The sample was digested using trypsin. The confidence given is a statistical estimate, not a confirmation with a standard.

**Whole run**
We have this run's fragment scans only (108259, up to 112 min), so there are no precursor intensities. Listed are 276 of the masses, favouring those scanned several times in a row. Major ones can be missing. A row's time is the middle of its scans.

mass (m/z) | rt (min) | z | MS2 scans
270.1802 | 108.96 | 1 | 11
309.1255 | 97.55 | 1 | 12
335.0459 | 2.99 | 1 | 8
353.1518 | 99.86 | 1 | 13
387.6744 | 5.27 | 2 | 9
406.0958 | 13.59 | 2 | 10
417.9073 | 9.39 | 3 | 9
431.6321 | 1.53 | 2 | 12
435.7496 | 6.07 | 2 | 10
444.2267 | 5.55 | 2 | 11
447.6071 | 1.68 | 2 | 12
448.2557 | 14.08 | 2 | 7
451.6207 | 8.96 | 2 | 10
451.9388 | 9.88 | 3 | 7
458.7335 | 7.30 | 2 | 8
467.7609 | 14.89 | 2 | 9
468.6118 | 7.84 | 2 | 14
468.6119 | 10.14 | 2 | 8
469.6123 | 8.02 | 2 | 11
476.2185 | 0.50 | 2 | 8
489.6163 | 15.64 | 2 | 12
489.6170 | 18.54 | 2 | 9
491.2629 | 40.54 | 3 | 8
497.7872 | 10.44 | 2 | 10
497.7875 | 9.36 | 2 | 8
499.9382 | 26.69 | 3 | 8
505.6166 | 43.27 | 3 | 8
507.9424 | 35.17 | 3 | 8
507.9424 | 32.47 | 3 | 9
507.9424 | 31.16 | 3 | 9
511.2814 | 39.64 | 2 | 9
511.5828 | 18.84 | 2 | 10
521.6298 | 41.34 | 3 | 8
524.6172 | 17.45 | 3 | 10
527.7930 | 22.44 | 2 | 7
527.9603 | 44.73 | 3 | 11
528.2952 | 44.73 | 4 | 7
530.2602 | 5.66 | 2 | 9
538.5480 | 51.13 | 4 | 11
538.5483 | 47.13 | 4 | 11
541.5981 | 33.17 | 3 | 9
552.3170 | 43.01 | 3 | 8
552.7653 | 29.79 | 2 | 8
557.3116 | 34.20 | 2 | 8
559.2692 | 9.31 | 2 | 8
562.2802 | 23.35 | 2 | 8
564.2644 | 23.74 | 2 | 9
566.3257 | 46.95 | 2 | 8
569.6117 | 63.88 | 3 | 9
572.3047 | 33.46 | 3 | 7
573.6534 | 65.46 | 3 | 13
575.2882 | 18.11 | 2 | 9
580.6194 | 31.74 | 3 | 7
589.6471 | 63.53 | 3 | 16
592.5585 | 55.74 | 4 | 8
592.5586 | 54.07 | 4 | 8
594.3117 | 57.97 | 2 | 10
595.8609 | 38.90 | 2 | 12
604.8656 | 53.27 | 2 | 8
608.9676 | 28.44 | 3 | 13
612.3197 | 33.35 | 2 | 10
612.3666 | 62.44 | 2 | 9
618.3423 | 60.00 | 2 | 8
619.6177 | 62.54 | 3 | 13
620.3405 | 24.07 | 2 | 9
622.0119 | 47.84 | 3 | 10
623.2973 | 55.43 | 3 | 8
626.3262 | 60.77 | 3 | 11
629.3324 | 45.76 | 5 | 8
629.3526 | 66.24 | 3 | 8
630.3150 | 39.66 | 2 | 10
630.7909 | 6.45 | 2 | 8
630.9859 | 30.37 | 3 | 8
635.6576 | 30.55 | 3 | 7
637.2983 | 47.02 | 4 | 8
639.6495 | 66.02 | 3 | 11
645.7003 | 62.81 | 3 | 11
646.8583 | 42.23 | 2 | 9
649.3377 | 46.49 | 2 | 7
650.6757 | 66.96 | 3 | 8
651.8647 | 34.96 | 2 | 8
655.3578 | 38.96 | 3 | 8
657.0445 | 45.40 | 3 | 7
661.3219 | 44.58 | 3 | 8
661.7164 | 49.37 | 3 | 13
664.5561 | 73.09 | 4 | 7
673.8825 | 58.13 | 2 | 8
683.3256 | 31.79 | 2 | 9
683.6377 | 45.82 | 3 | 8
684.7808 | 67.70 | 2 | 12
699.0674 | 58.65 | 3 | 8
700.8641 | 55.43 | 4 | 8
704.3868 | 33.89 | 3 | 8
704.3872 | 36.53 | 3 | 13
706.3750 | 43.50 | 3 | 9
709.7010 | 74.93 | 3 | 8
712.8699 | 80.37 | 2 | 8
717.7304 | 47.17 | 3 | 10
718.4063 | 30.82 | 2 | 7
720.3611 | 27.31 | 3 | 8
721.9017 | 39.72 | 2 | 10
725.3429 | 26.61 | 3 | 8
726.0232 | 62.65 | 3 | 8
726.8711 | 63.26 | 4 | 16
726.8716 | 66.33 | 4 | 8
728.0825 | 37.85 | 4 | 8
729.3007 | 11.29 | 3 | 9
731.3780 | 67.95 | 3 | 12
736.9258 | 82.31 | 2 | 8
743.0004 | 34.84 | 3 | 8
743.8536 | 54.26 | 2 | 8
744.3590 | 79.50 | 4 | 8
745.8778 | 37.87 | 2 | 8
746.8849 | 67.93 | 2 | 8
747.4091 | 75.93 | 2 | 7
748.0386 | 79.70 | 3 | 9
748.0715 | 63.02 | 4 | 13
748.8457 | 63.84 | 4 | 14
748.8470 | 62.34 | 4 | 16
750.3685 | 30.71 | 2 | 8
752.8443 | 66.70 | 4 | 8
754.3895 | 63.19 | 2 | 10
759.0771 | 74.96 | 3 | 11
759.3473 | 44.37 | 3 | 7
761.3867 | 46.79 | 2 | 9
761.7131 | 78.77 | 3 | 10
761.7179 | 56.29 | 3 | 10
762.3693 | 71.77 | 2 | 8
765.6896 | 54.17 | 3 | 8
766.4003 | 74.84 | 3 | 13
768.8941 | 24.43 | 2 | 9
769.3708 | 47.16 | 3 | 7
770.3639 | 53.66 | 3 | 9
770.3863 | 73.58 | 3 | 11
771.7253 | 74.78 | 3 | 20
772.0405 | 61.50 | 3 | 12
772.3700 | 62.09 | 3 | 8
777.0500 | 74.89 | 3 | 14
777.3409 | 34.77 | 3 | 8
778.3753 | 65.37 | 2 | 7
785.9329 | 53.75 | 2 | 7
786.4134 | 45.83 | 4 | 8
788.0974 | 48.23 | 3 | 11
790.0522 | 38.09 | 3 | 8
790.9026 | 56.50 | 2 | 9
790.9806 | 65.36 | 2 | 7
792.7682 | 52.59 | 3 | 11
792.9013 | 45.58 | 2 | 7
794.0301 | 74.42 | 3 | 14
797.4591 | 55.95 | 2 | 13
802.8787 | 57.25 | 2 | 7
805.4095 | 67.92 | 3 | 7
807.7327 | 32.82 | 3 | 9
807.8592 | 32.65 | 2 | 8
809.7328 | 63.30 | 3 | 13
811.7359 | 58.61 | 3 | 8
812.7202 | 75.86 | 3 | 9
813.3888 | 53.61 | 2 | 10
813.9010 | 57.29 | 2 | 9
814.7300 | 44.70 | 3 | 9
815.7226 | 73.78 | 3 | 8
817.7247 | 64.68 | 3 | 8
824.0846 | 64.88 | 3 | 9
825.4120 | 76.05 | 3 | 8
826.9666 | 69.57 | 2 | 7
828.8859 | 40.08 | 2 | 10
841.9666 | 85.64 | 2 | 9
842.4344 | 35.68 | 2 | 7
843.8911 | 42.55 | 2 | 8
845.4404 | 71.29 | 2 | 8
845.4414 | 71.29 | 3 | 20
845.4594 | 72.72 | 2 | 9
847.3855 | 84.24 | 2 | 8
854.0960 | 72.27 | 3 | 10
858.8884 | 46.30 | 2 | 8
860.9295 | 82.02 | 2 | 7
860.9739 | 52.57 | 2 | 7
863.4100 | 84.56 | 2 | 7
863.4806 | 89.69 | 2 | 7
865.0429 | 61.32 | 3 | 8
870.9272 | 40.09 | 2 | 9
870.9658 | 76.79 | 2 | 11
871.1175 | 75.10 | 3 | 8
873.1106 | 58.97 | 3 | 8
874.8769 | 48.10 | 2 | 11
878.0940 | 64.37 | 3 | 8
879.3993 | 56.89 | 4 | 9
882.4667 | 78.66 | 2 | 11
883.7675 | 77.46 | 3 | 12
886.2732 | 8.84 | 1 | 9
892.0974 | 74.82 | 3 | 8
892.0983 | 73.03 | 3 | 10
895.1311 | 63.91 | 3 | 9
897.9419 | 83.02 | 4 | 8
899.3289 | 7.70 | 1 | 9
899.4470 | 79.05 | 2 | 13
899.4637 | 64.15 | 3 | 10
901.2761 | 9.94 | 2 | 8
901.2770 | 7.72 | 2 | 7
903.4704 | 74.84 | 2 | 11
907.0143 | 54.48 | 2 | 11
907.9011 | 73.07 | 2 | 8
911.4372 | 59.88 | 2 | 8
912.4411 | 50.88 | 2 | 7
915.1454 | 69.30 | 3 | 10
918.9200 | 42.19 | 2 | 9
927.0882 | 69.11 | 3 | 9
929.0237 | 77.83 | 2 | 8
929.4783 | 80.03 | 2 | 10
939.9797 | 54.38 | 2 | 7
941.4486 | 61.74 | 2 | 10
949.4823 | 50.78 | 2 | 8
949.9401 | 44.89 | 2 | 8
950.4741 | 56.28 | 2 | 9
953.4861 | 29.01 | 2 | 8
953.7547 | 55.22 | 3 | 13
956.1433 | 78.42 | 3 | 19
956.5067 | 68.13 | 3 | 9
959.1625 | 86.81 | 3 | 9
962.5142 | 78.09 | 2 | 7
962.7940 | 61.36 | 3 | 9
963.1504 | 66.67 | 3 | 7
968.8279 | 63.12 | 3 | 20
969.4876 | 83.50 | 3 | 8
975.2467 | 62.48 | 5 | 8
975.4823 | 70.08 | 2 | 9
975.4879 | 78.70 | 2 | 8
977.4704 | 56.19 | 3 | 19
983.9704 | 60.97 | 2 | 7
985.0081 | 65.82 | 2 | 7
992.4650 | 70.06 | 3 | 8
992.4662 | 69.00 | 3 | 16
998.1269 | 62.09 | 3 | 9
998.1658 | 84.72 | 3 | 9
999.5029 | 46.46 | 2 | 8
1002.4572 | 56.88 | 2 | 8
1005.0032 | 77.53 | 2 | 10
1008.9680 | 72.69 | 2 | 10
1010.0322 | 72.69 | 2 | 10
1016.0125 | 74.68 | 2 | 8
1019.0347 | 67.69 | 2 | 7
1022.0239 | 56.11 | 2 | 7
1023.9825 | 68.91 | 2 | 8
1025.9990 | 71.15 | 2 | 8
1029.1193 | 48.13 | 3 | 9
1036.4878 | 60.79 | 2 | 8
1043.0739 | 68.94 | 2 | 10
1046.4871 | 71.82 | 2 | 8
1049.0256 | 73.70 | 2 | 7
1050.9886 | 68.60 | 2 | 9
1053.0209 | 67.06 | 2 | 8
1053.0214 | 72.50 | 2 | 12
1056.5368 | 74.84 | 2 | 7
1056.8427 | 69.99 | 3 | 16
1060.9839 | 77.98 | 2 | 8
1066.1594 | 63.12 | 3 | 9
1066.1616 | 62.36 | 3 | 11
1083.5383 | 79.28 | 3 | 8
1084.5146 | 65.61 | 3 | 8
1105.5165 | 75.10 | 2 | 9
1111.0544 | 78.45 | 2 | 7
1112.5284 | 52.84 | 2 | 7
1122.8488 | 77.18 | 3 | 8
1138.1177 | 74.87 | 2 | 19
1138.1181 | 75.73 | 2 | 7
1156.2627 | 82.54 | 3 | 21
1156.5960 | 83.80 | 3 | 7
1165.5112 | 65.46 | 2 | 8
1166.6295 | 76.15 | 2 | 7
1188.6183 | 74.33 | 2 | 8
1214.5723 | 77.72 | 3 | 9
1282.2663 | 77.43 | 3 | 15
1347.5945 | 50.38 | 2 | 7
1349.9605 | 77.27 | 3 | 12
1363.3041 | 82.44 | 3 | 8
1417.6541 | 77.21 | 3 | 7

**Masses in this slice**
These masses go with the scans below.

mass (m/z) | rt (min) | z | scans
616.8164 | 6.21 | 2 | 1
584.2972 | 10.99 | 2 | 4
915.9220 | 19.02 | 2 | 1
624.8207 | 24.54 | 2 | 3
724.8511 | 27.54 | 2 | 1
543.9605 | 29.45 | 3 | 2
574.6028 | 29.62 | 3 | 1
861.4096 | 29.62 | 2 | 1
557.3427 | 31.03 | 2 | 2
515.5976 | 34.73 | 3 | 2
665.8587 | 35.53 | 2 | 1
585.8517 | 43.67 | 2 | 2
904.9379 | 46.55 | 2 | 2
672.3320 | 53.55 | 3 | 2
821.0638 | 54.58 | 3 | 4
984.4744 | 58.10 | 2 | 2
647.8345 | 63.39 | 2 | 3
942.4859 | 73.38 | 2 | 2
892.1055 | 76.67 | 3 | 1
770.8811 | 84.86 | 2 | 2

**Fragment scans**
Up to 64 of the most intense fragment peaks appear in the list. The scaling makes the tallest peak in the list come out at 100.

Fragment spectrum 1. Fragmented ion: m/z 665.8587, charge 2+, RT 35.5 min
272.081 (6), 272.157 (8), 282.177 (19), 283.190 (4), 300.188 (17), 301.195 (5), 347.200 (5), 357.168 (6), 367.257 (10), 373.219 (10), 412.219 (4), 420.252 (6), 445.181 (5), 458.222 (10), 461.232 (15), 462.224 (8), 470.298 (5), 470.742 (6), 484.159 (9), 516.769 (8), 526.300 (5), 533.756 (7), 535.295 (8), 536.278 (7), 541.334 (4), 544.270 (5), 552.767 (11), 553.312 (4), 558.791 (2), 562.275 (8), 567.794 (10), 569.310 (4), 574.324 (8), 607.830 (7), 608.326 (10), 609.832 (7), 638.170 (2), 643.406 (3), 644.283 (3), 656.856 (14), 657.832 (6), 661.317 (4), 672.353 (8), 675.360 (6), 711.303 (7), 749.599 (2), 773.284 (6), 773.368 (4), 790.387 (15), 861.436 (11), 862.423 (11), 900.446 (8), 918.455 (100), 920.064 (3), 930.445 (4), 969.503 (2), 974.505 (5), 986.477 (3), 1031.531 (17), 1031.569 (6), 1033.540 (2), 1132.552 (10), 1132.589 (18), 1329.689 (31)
Candidate: VVTLGADLTDAQK
Posterior probability: 0.99
Close rivals: none
What each peak is:
- internal-TLG, 272.157
- b3-H2O, 282.177
- b3, 300.188
- y4, 461.232
- b5, 470.298
- b6, 541.334
- y5-H2O, 544.270
- y5, 562.275
- precursor-H2O^2, 656.856
- y6, 675.360
- y7-NH3, 773.368
- y7, 790.387
- y8, 861.436
- y9-H2O, 900.446
- y9, 918.455
- y10, 1031.531
- y11, 1132.589

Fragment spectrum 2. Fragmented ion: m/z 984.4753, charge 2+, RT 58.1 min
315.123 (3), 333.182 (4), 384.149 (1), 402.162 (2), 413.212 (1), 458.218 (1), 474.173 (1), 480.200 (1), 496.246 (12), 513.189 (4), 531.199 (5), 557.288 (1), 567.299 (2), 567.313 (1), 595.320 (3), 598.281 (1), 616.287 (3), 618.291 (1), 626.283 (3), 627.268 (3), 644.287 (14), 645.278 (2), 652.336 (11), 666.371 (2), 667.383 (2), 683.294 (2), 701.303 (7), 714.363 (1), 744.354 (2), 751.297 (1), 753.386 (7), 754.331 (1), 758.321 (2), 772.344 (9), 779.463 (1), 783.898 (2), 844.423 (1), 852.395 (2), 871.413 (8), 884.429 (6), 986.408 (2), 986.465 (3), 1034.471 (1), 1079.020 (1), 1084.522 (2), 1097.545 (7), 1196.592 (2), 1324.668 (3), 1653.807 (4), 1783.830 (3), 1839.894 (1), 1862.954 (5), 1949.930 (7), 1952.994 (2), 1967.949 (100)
Candidate: no peptide assigned

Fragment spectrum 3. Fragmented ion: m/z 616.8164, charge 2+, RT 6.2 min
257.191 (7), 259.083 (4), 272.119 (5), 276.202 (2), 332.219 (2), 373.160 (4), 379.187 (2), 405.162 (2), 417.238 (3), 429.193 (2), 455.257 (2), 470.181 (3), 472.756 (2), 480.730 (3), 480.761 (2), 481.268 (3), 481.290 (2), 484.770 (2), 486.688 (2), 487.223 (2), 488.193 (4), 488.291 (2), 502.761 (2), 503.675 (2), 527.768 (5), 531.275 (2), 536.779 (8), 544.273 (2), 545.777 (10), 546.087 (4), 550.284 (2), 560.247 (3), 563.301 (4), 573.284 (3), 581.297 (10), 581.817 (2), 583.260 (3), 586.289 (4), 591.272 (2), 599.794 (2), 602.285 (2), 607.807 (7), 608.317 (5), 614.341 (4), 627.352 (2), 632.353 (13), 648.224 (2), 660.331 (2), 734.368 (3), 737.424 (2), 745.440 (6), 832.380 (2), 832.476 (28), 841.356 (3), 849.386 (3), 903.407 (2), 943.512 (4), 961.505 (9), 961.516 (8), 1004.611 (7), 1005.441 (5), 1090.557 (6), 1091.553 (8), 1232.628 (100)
Candidate: AAEESIEEVKK
Posterior probability: 0.99
Close rivals: none
What each peak is:
- b3, 272.119
- b5-H2O, 470.181
- y8-NH3^2, 472.756
- y8^2, 481.268
- b5, 488.193
- y9-H2O^2, 536.779
- y9^2, 545.777
- y10^2, 581.297
- b6-H2O, 583.260
- precursor-H2O^2, 607.807
- precursor-NH3^2, 608.317
- y5-H2O, 614.341
- y5, 632.353
- y6, 745.440
- y7, 832.476
- b8-H2O, 841.356
- y8-H2O, 943.512
- y8, 961.516
- y9, 1090.557
- y9+i, 1091.553
- precursor, 1232.628

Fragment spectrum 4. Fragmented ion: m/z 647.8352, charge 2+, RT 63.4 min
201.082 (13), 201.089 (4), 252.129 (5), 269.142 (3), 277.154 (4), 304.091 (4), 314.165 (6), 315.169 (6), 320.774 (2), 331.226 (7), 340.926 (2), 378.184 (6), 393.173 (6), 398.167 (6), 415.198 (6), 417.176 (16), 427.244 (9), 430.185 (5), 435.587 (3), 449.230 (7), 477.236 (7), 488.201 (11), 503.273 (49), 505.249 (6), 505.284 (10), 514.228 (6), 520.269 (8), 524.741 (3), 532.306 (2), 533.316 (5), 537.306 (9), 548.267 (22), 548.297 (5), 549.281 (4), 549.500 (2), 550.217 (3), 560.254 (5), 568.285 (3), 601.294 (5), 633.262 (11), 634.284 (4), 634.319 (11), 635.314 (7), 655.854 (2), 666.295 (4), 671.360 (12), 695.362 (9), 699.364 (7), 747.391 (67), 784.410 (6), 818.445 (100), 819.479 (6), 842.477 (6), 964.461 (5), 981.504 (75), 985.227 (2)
Candidate: AEIYAIMGDLAK
Posterior probability: 0.99
Close rivals: none
What each peak is:
- b2, 201.089
- internal-IY, 277.154
- b3, 314.165
- internal-IMGD, 417.176
- b4, 477.236
- y5, 503.273
- b5, 548.267
- y6, 634.319
- y8, 818.445
- b9, 964.461
- y9, 981.504

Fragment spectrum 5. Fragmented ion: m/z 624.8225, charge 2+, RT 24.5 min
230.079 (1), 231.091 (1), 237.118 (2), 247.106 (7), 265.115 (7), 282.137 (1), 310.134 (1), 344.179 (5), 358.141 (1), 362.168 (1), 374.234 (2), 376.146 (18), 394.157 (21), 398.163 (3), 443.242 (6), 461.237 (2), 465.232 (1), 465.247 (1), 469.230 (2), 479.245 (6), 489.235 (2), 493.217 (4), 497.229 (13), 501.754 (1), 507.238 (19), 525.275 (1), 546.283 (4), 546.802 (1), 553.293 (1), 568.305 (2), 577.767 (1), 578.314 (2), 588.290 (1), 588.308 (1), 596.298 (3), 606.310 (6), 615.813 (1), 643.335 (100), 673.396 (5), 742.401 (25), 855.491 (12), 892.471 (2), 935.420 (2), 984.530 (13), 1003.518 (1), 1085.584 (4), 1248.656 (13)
Candidate: YTEIVPGDQVK
Posterior probability: 0.99
Close rivals: none
What each peak is:
- a2, 237.118
- b2-H2O, 247.106
- b2, 265.115
- internal-TEI, 344.179
- y3, 374.234
- b3-H2O, 376.146
- b3, 394.157
- internal-PGDQ, 398.163
- a4, 479.245
- b4-H2O, 489.235
- internal-PGDQV, 497.229
- b4, 507.238
- y5, 546.283
- a5, 578.314
- b5-H2O, 588.308
- b5, 606.310
- precursor-H2O^2, 615.813
- y6, 643.335
- y7, 742.401
- y8, 855.491
- y9, 984.530
- y10, 1085.584

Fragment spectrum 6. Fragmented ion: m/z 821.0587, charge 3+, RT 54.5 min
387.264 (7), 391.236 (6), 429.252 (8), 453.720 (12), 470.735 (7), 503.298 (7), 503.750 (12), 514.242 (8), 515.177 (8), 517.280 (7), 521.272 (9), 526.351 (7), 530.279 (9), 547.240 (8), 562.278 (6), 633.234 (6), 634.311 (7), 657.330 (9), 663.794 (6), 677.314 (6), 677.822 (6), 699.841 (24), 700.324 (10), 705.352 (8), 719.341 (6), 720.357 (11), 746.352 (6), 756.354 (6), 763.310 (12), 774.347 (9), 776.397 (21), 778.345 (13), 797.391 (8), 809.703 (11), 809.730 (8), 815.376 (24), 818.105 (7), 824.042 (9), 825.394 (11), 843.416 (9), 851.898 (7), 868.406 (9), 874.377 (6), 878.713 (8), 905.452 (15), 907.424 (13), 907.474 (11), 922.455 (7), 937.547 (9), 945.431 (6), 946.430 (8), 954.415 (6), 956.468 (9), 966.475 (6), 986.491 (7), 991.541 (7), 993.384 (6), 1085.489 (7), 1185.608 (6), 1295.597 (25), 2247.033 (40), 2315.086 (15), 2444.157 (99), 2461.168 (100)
Candidate: TIGMDKIFYQNSGTEANEAMIK
Posterior probability: 0.90
Close rivals: none
What each peak is:
- y3, 391.236
- y9^2, 503.750
- b12^2, 699.841
- y6, 705.352
- b13-H2O^2, 719.341
- y7, 776.397
- y14^2, 778.345
- precursor-NH3^3, 815.376
- y15^2, 851.898
- y8, 905.452
- y20, 2247.033
- b21, 2315.086
- precursor, 2461.168

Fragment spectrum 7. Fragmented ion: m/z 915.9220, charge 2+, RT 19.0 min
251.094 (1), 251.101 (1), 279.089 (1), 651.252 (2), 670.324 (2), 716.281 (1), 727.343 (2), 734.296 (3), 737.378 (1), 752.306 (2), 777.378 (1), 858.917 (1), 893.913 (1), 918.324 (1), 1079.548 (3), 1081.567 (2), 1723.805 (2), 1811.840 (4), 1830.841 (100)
Candidate: DYVDGTTPSGTAAYEKR
Posterior probability: 0.60
Close rivals: none of these [0.40]
What each peak is:
- a2, 251.101
- b6, 651.252
- y14^2, 727.343
- b7-H2O, 734.296
- b7, 752.306
- y10, 1079.548
- precursor, 1830.841

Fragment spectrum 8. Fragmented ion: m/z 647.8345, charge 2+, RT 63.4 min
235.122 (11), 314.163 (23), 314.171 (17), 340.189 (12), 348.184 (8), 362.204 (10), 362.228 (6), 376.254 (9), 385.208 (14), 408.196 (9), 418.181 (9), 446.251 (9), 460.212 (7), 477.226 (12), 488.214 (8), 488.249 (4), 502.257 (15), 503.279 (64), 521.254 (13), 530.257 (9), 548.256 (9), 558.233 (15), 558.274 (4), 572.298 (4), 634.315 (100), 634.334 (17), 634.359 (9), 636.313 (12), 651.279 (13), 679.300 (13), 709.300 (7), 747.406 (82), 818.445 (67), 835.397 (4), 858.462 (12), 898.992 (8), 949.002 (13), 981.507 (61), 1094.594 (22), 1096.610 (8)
Same precursor as scan 4 and at about the same time. Shared peaks include scan 4's b3, b4, y5, y6, y8 and y9.
Candidate: AEIYAIMGDLAK
Posterior probability: 0.99
Close rivals: none
What each peak is:
- b3, 314.171
- b4, 477.226
- y5, 503.279
- b5-H2O, 530.257
- y6, 634.315
- y7, 747.406
- y8, 818.445
- y9, 981.507
- y10, 1094.594

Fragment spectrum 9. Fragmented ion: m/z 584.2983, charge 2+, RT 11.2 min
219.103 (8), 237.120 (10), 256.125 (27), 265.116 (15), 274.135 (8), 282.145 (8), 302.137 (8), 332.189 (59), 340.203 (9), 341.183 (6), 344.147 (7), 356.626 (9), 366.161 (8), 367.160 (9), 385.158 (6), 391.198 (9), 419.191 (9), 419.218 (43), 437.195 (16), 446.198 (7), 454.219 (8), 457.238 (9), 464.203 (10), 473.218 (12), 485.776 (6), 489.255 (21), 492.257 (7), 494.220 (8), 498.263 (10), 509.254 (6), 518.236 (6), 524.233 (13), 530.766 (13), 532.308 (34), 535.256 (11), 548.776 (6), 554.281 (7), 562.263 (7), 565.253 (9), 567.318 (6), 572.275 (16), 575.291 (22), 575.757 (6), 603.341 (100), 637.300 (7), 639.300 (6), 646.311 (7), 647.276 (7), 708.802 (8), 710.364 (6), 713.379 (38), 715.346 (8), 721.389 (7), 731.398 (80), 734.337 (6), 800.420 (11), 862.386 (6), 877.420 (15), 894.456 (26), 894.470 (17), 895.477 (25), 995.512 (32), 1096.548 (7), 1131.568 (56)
Candidate: ATTYQAISGAGK
Posterior probability: 0.99
Close rivals: none
What each peak is:
- internal-TY-CO, 237.120
- b3-H2O, 256.125
- internal-TY, 265.116
- b3, 274.135
- y4, 332.189
- internal-TTY, 366.161
- b4-H2O, 419.191
- y5, 419.218
- b4, 437.195
- y10-H2O^2, 489.255
- internal-TTYQ, 494.220
- y10^2, 498.263
- y6, 532.308
- y11^2, 548.776
- b5, 565.253
- precursor-H2O^2, 575.291
- y7, 603.341
- y8-H2O, 713.379
- y8, 731.398
- y9-NH3, 877.420
- y9, 894.470
- y10, 995.512
- y11, 1096.548

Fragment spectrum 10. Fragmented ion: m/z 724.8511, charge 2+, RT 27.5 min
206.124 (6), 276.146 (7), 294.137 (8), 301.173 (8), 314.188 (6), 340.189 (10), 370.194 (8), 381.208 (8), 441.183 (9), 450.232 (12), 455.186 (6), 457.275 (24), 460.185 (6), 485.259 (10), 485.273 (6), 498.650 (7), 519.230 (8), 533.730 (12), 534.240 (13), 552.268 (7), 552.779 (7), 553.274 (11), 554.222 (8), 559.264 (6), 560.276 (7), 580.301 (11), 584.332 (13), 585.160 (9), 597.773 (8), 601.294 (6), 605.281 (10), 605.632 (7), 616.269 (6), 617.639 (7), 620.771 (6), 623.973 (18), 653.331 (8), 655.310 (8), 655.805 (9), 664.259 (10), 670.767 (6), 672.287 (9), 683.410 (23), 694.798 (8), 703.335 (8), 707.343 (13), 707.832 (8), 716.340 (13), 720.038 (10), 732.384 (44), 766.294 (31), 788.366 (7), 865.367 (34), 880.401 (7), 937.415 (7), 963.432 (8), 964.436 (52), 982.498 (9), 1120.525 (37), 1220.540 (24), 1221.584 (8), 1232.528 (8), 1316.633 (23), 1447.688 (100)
Candidate: NLTGVVVC[Carbamidomethyl]SC[Carbamidomethyl]SPR
Posterior probability: 0.99
Close rivals: none
What each peak is:
- a5, 457.275
- b5, 485.273
- y4, 519.230
- b7, 683.410
- precursor-NH3^2, 716.340
- y6, 766.294
- y7, 865.367
- y8, 964.436
- y10, 1120.525
- y11, 1221.584

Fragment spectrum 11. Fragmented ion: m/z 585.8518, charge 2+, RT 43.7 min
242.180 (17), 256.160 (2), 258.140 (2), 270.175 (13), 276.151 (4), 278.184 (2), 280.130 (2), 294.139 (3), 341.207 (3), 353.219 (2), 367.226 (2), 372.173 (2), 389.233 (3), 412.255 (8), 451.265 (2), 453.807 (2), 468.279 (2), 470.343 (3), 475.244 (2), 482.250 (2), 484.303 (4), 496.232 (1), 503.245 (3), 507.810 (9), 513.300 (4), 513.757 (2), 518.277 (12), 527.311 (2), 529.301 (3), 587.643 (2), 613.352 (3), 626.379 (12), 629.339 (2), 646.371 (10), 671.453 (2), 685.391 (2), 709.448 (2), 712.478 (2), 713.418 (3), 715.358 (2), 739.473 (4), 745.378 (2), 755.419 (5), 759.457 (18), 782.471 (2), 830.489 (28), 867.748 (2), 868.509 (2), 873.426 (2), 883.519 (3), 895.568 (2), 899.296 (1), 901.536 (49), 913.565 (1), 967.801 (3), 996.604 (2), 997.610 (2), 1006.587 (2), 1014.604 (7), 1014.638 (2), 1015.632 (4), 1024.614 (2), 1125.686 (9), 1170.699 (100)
Candidate: [Carbamidomethyl]-VLAALKELEK
Posterior probability: 0.80
Close rivals: none of these [0.20]
What each peak is:
- a2, 242.180
- y2-H2O, 258.140
- b2, 270.175
- y2, 276.151
- internal-ELE, 372.173
- y3, 389.233
- b4, 412.255
- y8^2, 451.265
- y9^2, 507.810
- y4, 518.277
- y5-NH3, 629.339
- y5, 646.371
- y6, 759.457
- b7, 782.471
- y7, 830.489
- y8-H2O, 883.519
- b8, 895.568
- y8, 901.536
- y9-H2O, 996.604
- y9-NH3, 997.610
- b9-H2O, 1006.587
- y9, 1014.604
- b9, 1024.614
- precursor, 1170.699

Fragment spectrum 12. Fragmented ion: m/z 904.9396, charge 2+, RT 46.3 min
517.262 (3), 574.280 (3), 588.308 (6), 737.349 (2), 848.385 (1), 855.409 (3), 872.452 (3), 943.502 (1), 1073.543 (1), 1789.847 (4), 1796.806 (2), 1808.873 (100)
Candidate: VPTEFYEANGIAVNER
Posterior probability: 0.90
Close rivals: none
What each peak is:
- b5, 574.280
- y5, 588.308
- b6, 737.349
- b7-H2O, 848.385
- y15^2, 855.409
- y8, 872.452
- y9, 943.502
- precursor, 1808.873

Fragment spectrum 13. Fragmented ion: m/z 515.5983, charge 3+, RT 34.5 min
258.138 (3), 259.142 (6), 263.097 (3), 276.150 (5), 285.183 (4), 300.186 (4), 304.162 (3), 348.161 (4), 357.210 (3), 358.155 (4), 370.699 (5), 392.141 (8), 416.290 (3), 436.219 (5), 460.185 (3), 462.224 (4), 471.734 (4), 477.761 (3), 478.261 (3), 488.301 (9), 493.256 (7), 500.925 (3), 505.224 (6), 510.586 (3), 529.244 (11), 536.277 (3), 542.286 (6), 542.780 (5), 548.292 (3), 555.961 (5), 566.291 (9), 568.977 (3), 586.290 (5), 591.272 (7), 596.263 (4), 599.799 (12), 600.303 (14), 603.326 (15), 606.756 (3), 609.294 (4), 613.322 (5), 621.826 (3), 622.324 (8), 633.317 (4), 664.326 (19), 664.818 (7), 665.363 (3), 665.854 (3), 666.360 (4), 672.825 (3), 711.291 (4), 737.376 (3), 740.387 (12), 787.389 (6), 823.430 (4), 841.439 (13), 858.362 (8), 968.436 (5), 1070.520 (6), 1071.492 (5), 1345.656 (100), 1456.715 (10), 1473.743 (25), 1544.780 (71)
Candidate: AKFDELTHDLVEK
Posterior probability: 0.99
Close rivals: none
What each peak is:
- y2-H2O, 258.138
- y2, 276.150
- y3-H2O, 357.210
- internal-DEL, 358.155
- y6^2, 370.699
- internal-FDE, 392.141
- b4, 462.224
- b8^2, 471.734
- y8^2, 477.761
- y8^2+i, 478.261
- y4, 488.301
- internal-FDEL, 505.224
- b9^2, 529.244
- y9^2, 542.286
- b5, 591.272
- y10^2, 599.799
- y10^2+i, 600.303
- y5, 603.326
- y11-H2O^2, 664.326
- y11-NH3^2, 664.818
- y12^2, 737.376
- y6, 740.387
- b7-H2O, 787.389
- y7-H2O, 823.430
- y7, 841.439
- y11, 1345.656
- y12-NH3, 1456.715
- y12, 1473.743
- precursor, 1544.780

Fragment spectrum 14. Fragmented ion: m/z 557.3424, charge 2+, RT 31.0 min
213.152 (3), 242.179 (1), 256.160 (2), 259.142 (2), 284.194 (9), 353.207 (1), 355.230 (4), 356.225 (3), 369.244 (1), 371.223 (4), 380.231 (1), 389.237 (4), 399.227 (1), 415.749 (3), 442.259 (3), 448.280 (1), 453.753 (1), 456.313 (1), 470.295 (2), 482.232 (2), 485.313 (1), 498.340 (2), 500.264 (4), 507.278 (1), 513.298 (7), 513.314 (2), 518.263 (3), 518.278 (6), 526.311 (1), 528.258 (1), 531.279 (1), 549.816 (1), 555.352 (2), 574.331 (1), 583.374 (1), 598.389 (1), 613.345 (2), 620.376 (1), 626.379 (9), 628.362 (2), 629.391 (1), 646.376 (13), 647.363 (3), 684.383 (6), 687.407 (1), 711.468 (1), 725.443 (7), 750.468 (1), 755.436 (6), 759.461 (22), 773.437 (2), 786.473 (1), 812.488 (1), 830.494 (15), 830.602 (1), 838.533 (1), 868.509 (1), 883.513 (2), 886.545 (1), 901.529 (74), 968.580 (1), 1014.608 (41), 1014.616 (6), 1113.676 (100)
Candidate: VLAALKELEK
Posterior probability: 0.99
Close rivals: none
What each peak is:
- b3, 284.194
- b4, 355.230
- internal-LAAL, 369.244
- y3-H2O, 371.223
- y6^2, 380.231
- y3, 389.237
- y7^2, 415.749
- y8-H2O^2, 442.259
- y4-H2O, 500.264
- y4, 518.278
- y5-H2O, 628.362
- y5, 646.376
- b7, 725.443
- y6, 759.461
- y7-H2O, 812.488
- y7, 830.494
- b8, 838.533
- y8-H2O, 883.513
- y8, 901.529
- y9, 1014.616
- precursor, 1113.676

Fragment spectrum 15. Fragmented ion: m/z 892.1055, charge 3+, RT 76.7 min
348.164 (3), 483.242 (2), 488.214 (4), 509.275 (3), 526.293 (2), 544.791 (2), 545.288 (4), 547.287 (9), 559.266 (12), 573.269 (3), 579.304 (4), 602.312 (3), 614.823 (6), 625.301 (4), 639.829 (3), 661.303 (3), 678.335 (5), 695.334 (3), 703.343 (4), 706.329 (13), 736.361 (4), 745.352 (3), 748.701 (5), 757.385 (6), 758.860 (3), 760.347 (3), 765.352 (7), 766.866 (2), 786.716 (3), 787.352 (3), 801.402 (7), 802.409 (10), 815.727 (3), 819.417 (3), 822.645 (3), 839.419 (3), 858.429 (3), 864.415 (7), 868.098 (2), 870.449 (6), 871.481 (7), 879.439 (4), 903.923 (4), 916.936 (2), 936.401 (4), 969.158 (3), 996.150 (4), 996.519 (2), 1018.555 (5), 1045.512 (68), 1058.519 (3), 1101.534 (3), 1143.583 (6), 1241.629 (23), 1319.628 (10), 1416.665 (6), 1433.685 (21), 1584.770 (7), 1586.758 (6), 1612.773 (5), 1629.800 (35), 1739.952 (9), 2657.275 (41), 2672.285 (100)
Candidate: TMAKDPIIFAC[Carbamidomethyl]ANPVPEIFPDEAK
Posterior probability: 0.90
Close rivals: none
What each peak is:
- b9^2, 509.275
- b10^2, 544.791
- y5, 559.266
- y12^2, 678.335
- y6, 706.329
- b7, 757.385
- y7-H2O, 801.402
- y7-NH3, 802.409
- y7, 819.417
- y23^3, 858.429
- y9, 1045.512
- b19^2, 1058.519
- y11, 1241.629
- b12, 1319.628
- b13-NH3, 1416.665
- b13, 1433.685
- y14, 1586.758
- b15-NH3, 1612.773
- b15, 1629.800

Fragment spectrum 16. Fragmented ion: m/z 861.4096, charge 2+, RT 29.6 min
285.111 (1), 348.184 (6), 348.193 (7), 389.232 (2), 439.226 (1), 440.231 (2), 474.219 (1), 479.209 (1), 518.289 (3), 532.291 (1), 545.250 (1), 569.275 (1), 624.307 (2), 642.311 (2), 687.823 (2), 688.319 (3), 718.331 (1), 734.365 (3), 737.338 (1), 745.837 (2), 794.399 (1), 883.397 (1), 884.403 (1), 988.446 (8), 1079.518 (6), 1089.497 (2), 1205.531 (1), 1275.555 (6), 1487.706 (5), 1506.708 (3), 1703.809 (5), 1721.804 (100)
Candidate: SFIVADTPGHEEYTR
Posterior probability: 0.99
Close rivals: none
What each peak is:
- b3, 348.193
- y3, 439.226
- b5, 518.289
- y9^2, 545.250
- b12^2, 642.311
- y12^2, 687.823
- y12^2+i, 688.319
- b7, 734.365
- y8, 988.446
- y9, 1089.497
- y11, 1275.555
- y13, 1487.706
- precursor, 1721.804

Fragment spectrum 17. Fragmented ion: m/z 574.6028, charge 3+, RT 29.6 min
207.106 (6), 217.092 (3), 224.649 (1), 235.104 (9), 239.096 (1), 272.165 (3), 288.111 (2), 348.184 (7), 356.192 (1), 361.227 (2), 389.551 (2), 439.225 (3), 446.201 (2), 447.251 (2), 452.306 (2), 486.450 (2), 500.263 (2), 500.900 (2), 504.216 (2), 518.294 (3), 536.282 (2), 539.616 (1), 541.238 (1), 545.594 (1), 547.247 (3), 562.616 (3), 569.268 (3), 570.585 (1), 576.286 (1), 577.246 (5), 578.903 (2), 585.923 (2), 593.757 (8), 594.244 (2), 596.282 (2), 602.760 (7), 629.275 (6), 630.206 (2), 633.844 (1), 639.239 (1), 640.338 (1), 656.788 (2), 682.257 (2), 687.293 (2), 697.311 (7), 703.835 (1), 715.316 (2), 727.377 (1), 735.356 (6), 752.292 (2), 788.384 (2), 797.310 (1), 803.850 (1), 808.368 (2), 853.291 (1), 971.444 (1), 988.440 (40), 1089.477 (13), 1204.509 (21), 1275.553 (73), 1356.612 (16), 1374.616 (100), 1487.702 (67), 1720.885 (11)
Same neutral mass as scan 16, at another charge and at about the same time. Shared peaks include scan 16's b3, b5, y3, y8, y9, y11 and y13.
Candidate: SFIVADTPGHEEYTR
Posterior probability: 0.99
Close rivals: none
What each peak is:
- b2-H2O, 217.092
- b2, 235.104
- b3, 348.184
- y3, 439.225
- y7^2, 446.201
- b4, 447.251
- b5, 518.294
- y14^3, 545.594
- y10-H2O^2, 593.757
- y10-NH3^2, 594.244
- y10^2, 602.760
- y11-H2O^2, 629.275
- y5, 697.311
- y13-H2O^2, 735.356
- y8, 988.440
- y9, 1089.477
- y10, 1204.509
- y11, 1275.553
- y12-H2O, 1356.612
- y12, 1374.616
- y13, 1487.702

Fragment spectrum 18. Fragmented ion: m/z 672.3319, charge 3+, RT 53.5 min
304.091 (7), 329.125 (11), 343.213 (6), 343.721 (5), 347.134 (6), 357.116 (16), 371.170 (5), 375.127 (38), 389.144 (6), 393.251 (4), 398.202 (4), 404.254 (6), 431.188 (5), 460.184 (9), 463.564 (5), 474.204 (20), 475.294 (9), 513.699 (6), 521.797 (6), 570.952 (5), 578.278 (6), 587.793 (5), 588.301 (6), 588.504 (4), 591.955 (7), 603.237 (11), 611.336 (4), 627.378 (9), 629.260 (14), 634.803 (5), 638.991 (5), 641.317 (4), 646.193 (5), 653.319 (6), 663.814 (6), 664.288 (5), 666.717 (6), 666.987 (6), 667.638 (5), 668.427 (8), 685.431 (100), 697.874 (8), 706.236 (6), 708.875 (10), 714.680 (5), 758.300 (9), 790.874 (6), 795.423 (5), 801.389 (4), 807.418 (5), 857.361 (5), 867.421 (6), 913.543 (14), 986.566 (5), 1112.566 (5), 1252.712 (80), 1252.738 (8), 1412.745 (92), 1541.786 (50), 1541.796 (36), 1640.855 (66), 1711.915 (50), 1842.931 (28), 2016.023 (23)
Candidate: GDMAVEC[Carbamidomethyl]PLEEVPLATKR
Posterior probability: 0.99
Close rivals: none
What each peak is:
- b3, 304.091
- y6^2, 343.213
- a4, 347.134
- b4-H2O, 357.116
- internal-C[Carbamidomethyl]PL, 371.170
- b4, 375.127
- internal-VEC[Carbamidomethyl], 389.144
- y3, 404.254
- internal-AVEC[Carbamidomethyl], 460.184
- b5, 474.204
- y4, 475.294
- y9^2, 521.797
- b6, 603.237
- y17^3, 653.319
- y6, 685.431
- y12-H2O^2, 697.874
- y8, 913.543
- y11, 1252.738
- y12, 1412.745
- y13, 1541.796
- y14, 1640.855
- y15, 1711.915
- y16, 1842.931

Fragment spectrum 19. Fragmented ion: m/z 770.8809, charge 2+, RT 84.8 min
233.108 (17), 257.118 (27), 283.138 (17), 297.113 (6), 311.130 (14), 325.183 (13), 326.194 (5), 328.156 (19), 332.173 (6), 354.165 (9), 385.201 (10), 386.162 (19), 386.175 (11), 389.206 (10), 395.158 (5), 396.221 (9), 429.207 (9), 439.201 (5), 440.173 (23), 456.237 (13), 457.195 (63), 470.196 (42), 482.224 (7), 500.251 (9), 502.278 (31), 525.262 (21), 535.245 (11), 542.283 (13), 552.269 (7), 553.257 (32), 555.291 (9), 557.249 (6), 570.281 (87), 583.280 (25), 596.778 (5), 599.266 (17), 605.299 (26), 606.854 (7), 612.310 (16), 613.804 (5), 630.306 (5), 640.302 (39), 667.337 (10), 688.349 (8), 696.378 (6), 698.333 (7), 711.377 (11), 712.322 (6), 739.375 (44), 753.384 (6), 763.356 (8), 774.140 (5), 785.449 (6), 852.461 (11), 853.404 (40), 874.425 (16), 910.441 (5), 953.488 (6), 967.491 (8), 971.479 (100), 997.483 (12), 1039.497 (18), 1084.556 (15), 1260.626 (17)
Candidate: ANAAELPWGEIGVDV
Posterior probability: 0.99
Close rivals: none
What each peak is:
- y2, 233.108
- b3, 257.118
- b4-NH3, 311.130
- b4, 328.156
- y3, 332.173
- internal-NAAE, 386.162
- y4, 389.206
- a5, 429.207
- b5-H2O, 439.201
- b5-NH3, 440.173
- b5, 457.195
- y5, 502.278
- b6-H2O, 552.269
- b6-NH3, 553.257
- b6, 570.281
- internal-PWGEI, 583.280
- internal-PWGEIG, 640.302
- b7, 667.337
- y7, 688.349
- b8, 853.404
- y8, 874.425
- b9, 910.441
- y9-H2O, 953.488
- y9, 971.479
- b10, 1039.497
- y10, 1084.556

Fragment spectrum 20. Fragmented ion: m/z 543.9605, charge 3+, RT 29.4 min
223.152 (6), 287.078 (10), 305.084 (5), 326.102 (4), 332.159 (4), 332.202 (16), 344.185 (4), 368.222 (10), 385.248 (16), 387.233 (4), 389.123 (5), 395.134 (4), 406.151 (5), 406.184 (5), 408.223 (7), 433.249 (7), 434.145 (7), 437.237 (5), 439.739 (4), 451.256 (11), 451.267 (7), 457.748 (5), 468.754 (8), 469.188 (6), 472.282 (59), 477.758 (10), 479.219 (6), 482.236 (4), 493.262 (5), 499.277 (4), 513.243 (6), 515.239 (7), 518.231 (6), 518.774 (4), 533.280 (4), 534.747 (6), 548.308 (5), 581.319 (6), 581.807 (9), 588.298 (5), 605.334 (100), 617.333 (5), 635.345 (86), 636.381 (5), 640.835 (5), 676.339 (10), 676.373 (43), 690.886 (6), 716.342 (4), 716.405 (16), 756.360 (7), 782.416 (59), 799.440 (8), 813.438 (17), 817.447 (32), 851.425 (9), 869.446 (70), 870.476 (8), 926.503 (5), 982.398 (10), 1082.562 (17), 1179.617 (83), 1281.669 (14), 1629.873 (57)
Candidate: HLVTPPATHAPFSVR
Posterior probability: 0.99
Close rivals: none
What each peak is:
- a2, 223.152
- internal-PFS, 332.159
- b3-H2O, 332.202
- y3-NH3, 344.185
- b4-H2O, 433.249
- b4, 451.267
- y8^2, 457.748
- b9-H2O^2, 468.754
- b9^2, 477.758
- y9^2, 493.262
- y10-NH3^2, 533.280
- b5, 548.308
- y11-H2O^2, 581.319
- y11-NH3^2, 581.807
- y5, 605.334
- b12^2, 635.345
- y12^2, 640.835
- y6, 676.373
- b7, 716.405
- b8-H2O, 799.440
- y7, 813.438
- b8, 817.447
- y10, 1082.562
- y11, 1179.617
- precursor, 1629.873

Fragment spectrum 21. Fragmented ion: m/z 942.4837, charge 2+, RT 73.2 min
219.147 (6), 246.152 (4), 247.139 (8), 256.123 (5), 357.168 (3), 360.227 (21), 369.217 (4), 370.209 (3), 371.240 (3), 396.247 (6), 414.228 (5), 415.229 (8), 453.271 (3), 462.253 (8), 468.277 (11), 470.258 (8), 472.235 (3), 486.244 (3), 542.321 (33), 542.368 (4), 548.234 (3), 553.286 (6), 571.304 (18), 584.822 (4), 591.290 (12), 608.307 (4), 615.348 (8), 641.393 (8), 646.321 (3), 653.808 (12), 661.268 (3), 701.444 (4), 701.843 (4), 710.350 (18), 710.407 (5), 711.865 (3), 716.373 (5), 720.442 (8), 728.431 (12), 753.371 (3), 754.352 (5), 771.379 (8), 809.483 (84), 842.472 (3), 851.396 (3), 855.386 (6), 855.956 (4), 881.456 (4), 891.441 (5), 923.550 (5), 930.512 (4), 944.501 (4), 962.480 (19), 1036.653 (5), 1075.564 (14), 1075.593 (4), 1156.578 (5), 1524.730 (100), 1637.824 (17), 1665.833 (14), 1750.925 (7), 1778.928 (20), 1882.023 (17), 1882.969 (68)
Candidate: VFIPASLVSDTYEKDLS
Posterior probability: 0.99
Close rivals: none
What each peak is:
- a2, 219.147
- b3, 360.227
- y4, 462.253
- internal-PASLV, 468.277
- y5, 591.290
- b6, 615.348
- b7, 728.431
- y6, 754.352
- b8-H2O, 809.483
- b16-NH3^2, 881.456
- y14, 1524.730
- y15, 1637.824
- b15, 1665.833
- a16, 1750.925
- b16, 1778.928

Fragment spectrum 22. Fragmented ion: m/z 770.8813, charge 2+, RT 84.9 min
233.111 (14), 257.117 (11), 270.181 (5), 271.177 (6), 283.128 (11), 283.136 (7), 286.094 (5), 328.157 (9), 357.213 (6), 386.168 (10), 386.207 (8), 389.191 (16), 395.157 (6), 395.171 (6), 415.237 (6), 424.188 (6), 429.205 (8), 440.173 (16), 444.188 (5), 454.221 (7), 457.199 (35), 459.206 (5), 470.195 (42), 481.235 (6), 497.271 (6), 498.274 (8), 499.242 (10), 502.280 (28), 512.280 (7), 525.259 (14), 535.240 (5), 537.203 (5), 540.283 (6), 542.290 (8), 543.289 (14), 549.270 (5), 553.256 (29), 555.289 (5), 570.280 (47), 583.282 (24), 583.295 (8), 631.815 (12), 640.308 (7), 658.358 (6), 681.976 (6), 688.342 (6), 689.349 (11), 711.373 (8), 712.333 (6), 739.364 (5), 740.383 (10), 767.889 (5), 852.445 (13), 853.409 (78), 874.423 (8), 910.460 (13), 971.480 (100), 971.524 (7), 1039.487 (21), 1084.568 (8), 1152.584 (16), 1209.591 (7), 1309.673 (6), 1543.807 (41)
Same precursor as scan 19 and at about the same time. Recurring here: that scan's b8, b10, y2, y5, y7, y8, y9 and y10.
Candidate: ANAAELPWGEIGVDV
Posterior probability: 0.99
Close rivals: none
What each peak is:
- y2, 233.111
- b3, 257.117
- internal-IGV, 270.181
- b4, 328.157
- y4, 389.191
- a5, 429.205
- b5-NH3, 440.173
- b5, 457.199
- internal-PWGE, 470.195
- y5, 502.280
- a6, 542.290
- b6-NH3, 553.256
- b6, 570.280
- internal-PWGEI, 583.282
- y7, 688.342
- b8, 853.409
- y8, 874.423
- y9, 971.480
- b10, 1039.487
- y10, 1084.568
- b11, 1152.584
- b12, 1209.591

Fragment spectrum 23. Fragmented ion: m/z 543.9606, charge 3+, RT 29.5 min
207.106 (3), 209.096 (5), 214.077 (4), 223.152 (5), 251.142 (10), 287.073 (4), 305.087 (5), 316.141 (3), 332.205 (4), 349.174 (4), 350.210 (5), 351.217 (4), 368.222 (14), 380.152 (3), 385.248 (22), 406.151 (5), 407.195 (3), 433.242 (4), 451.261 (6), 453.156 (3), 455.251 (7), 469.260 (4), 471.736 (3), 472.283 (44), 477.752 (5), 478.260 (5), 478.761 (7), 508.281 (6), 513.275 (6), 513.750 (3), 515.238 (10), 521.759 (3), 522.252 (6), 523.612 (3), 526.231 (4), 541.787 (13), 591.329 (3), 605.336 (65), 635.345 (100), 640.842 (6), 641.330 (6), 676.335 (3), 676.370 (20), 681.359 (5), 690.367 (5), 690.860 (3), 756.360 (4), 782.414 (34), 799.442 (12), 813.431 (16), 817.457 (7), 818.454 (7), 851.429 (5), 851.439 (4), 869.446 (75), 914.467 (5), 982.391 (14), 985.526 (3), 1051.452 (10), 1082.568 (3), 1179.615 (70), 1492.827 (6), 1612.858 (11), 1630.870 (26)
The same precursor as scan 20 and at about the same time. The peaks in common include scan 20's b9^2, b12^2, y5, y6, y7, y10, y11 and y12^2.
Candidate: HLVTPPATHAPFSVR
Posterior probability: 0.99
Close rivals: none
What each peak is:
- a2, 223.152
- b3-H2O, 332.205
- b3, 350.210
- b4, 451.261
- b9^2, 477.752
- y4, 508.281
- b10^2, 513.275
- y10^2, 541.787
- y5, 605.336
- b12^2, 635.345
- y12^2, 640.842
- y6, 676.370
- y13-H2O^2, 681.359
- y13^2, 690.367
- b8-H2O, 799.442
- y7, 813.431
- b8, 817.457
- b8+i, 818.454
- y8, 914.467
- y9, 985.526
- y10, 1082.568
- y11, 1179.615
- y14, 1492.827

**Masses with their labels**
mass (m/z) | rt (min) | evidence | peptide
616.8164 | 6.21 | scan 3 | AAEESIEEVKK
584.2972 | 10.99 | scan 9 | ATTYQAISGAGK
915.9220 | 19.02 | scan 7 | DYVDGTTPSGTAAYEKR (uncertain)
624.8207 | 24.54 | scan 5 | YTEIVPGDQVK
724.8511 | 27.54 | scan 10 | NLTGVVVC[Carbamidomethyl]SC[Carbamidomethyl]SPR
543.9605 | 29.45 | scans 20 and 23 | HLVTPPATHAPFSVR
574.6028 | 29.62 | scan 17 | SFIVADTPGHEEYTR
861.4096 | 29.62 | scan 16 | SFIVADTPGHEEYTR
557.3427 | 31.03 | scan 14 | VLAALKELEK
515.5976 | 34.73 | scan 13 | AKFDELTHDLVEK
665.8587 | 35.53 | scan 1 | VVTLGADLTDAQK
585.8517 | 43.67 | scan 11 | [Carbamidomethyl]-VLAALKELEK (uncertain)
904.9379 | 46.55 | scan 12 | VPTEFYEANGIAVNER
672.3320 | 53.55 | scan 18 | GDMAVEC[Carbamidomethyl]PLEEVPLATKR
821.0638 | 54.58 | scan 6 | TIGMDKIFYQNSGTEANEAMIK
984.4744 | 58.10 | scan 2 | unlabelled
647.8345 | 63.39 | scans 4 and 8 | AEIYAIMGDLAK
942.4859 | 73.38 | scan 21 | VFIPASLVSDTYEKDLS
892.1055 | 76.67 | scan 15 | TMAKDPIIFAC[Carbamidomethyl]ANPVPEIFPDEAK
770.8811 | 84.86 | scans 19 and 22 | ANAAELPWGEIGVDV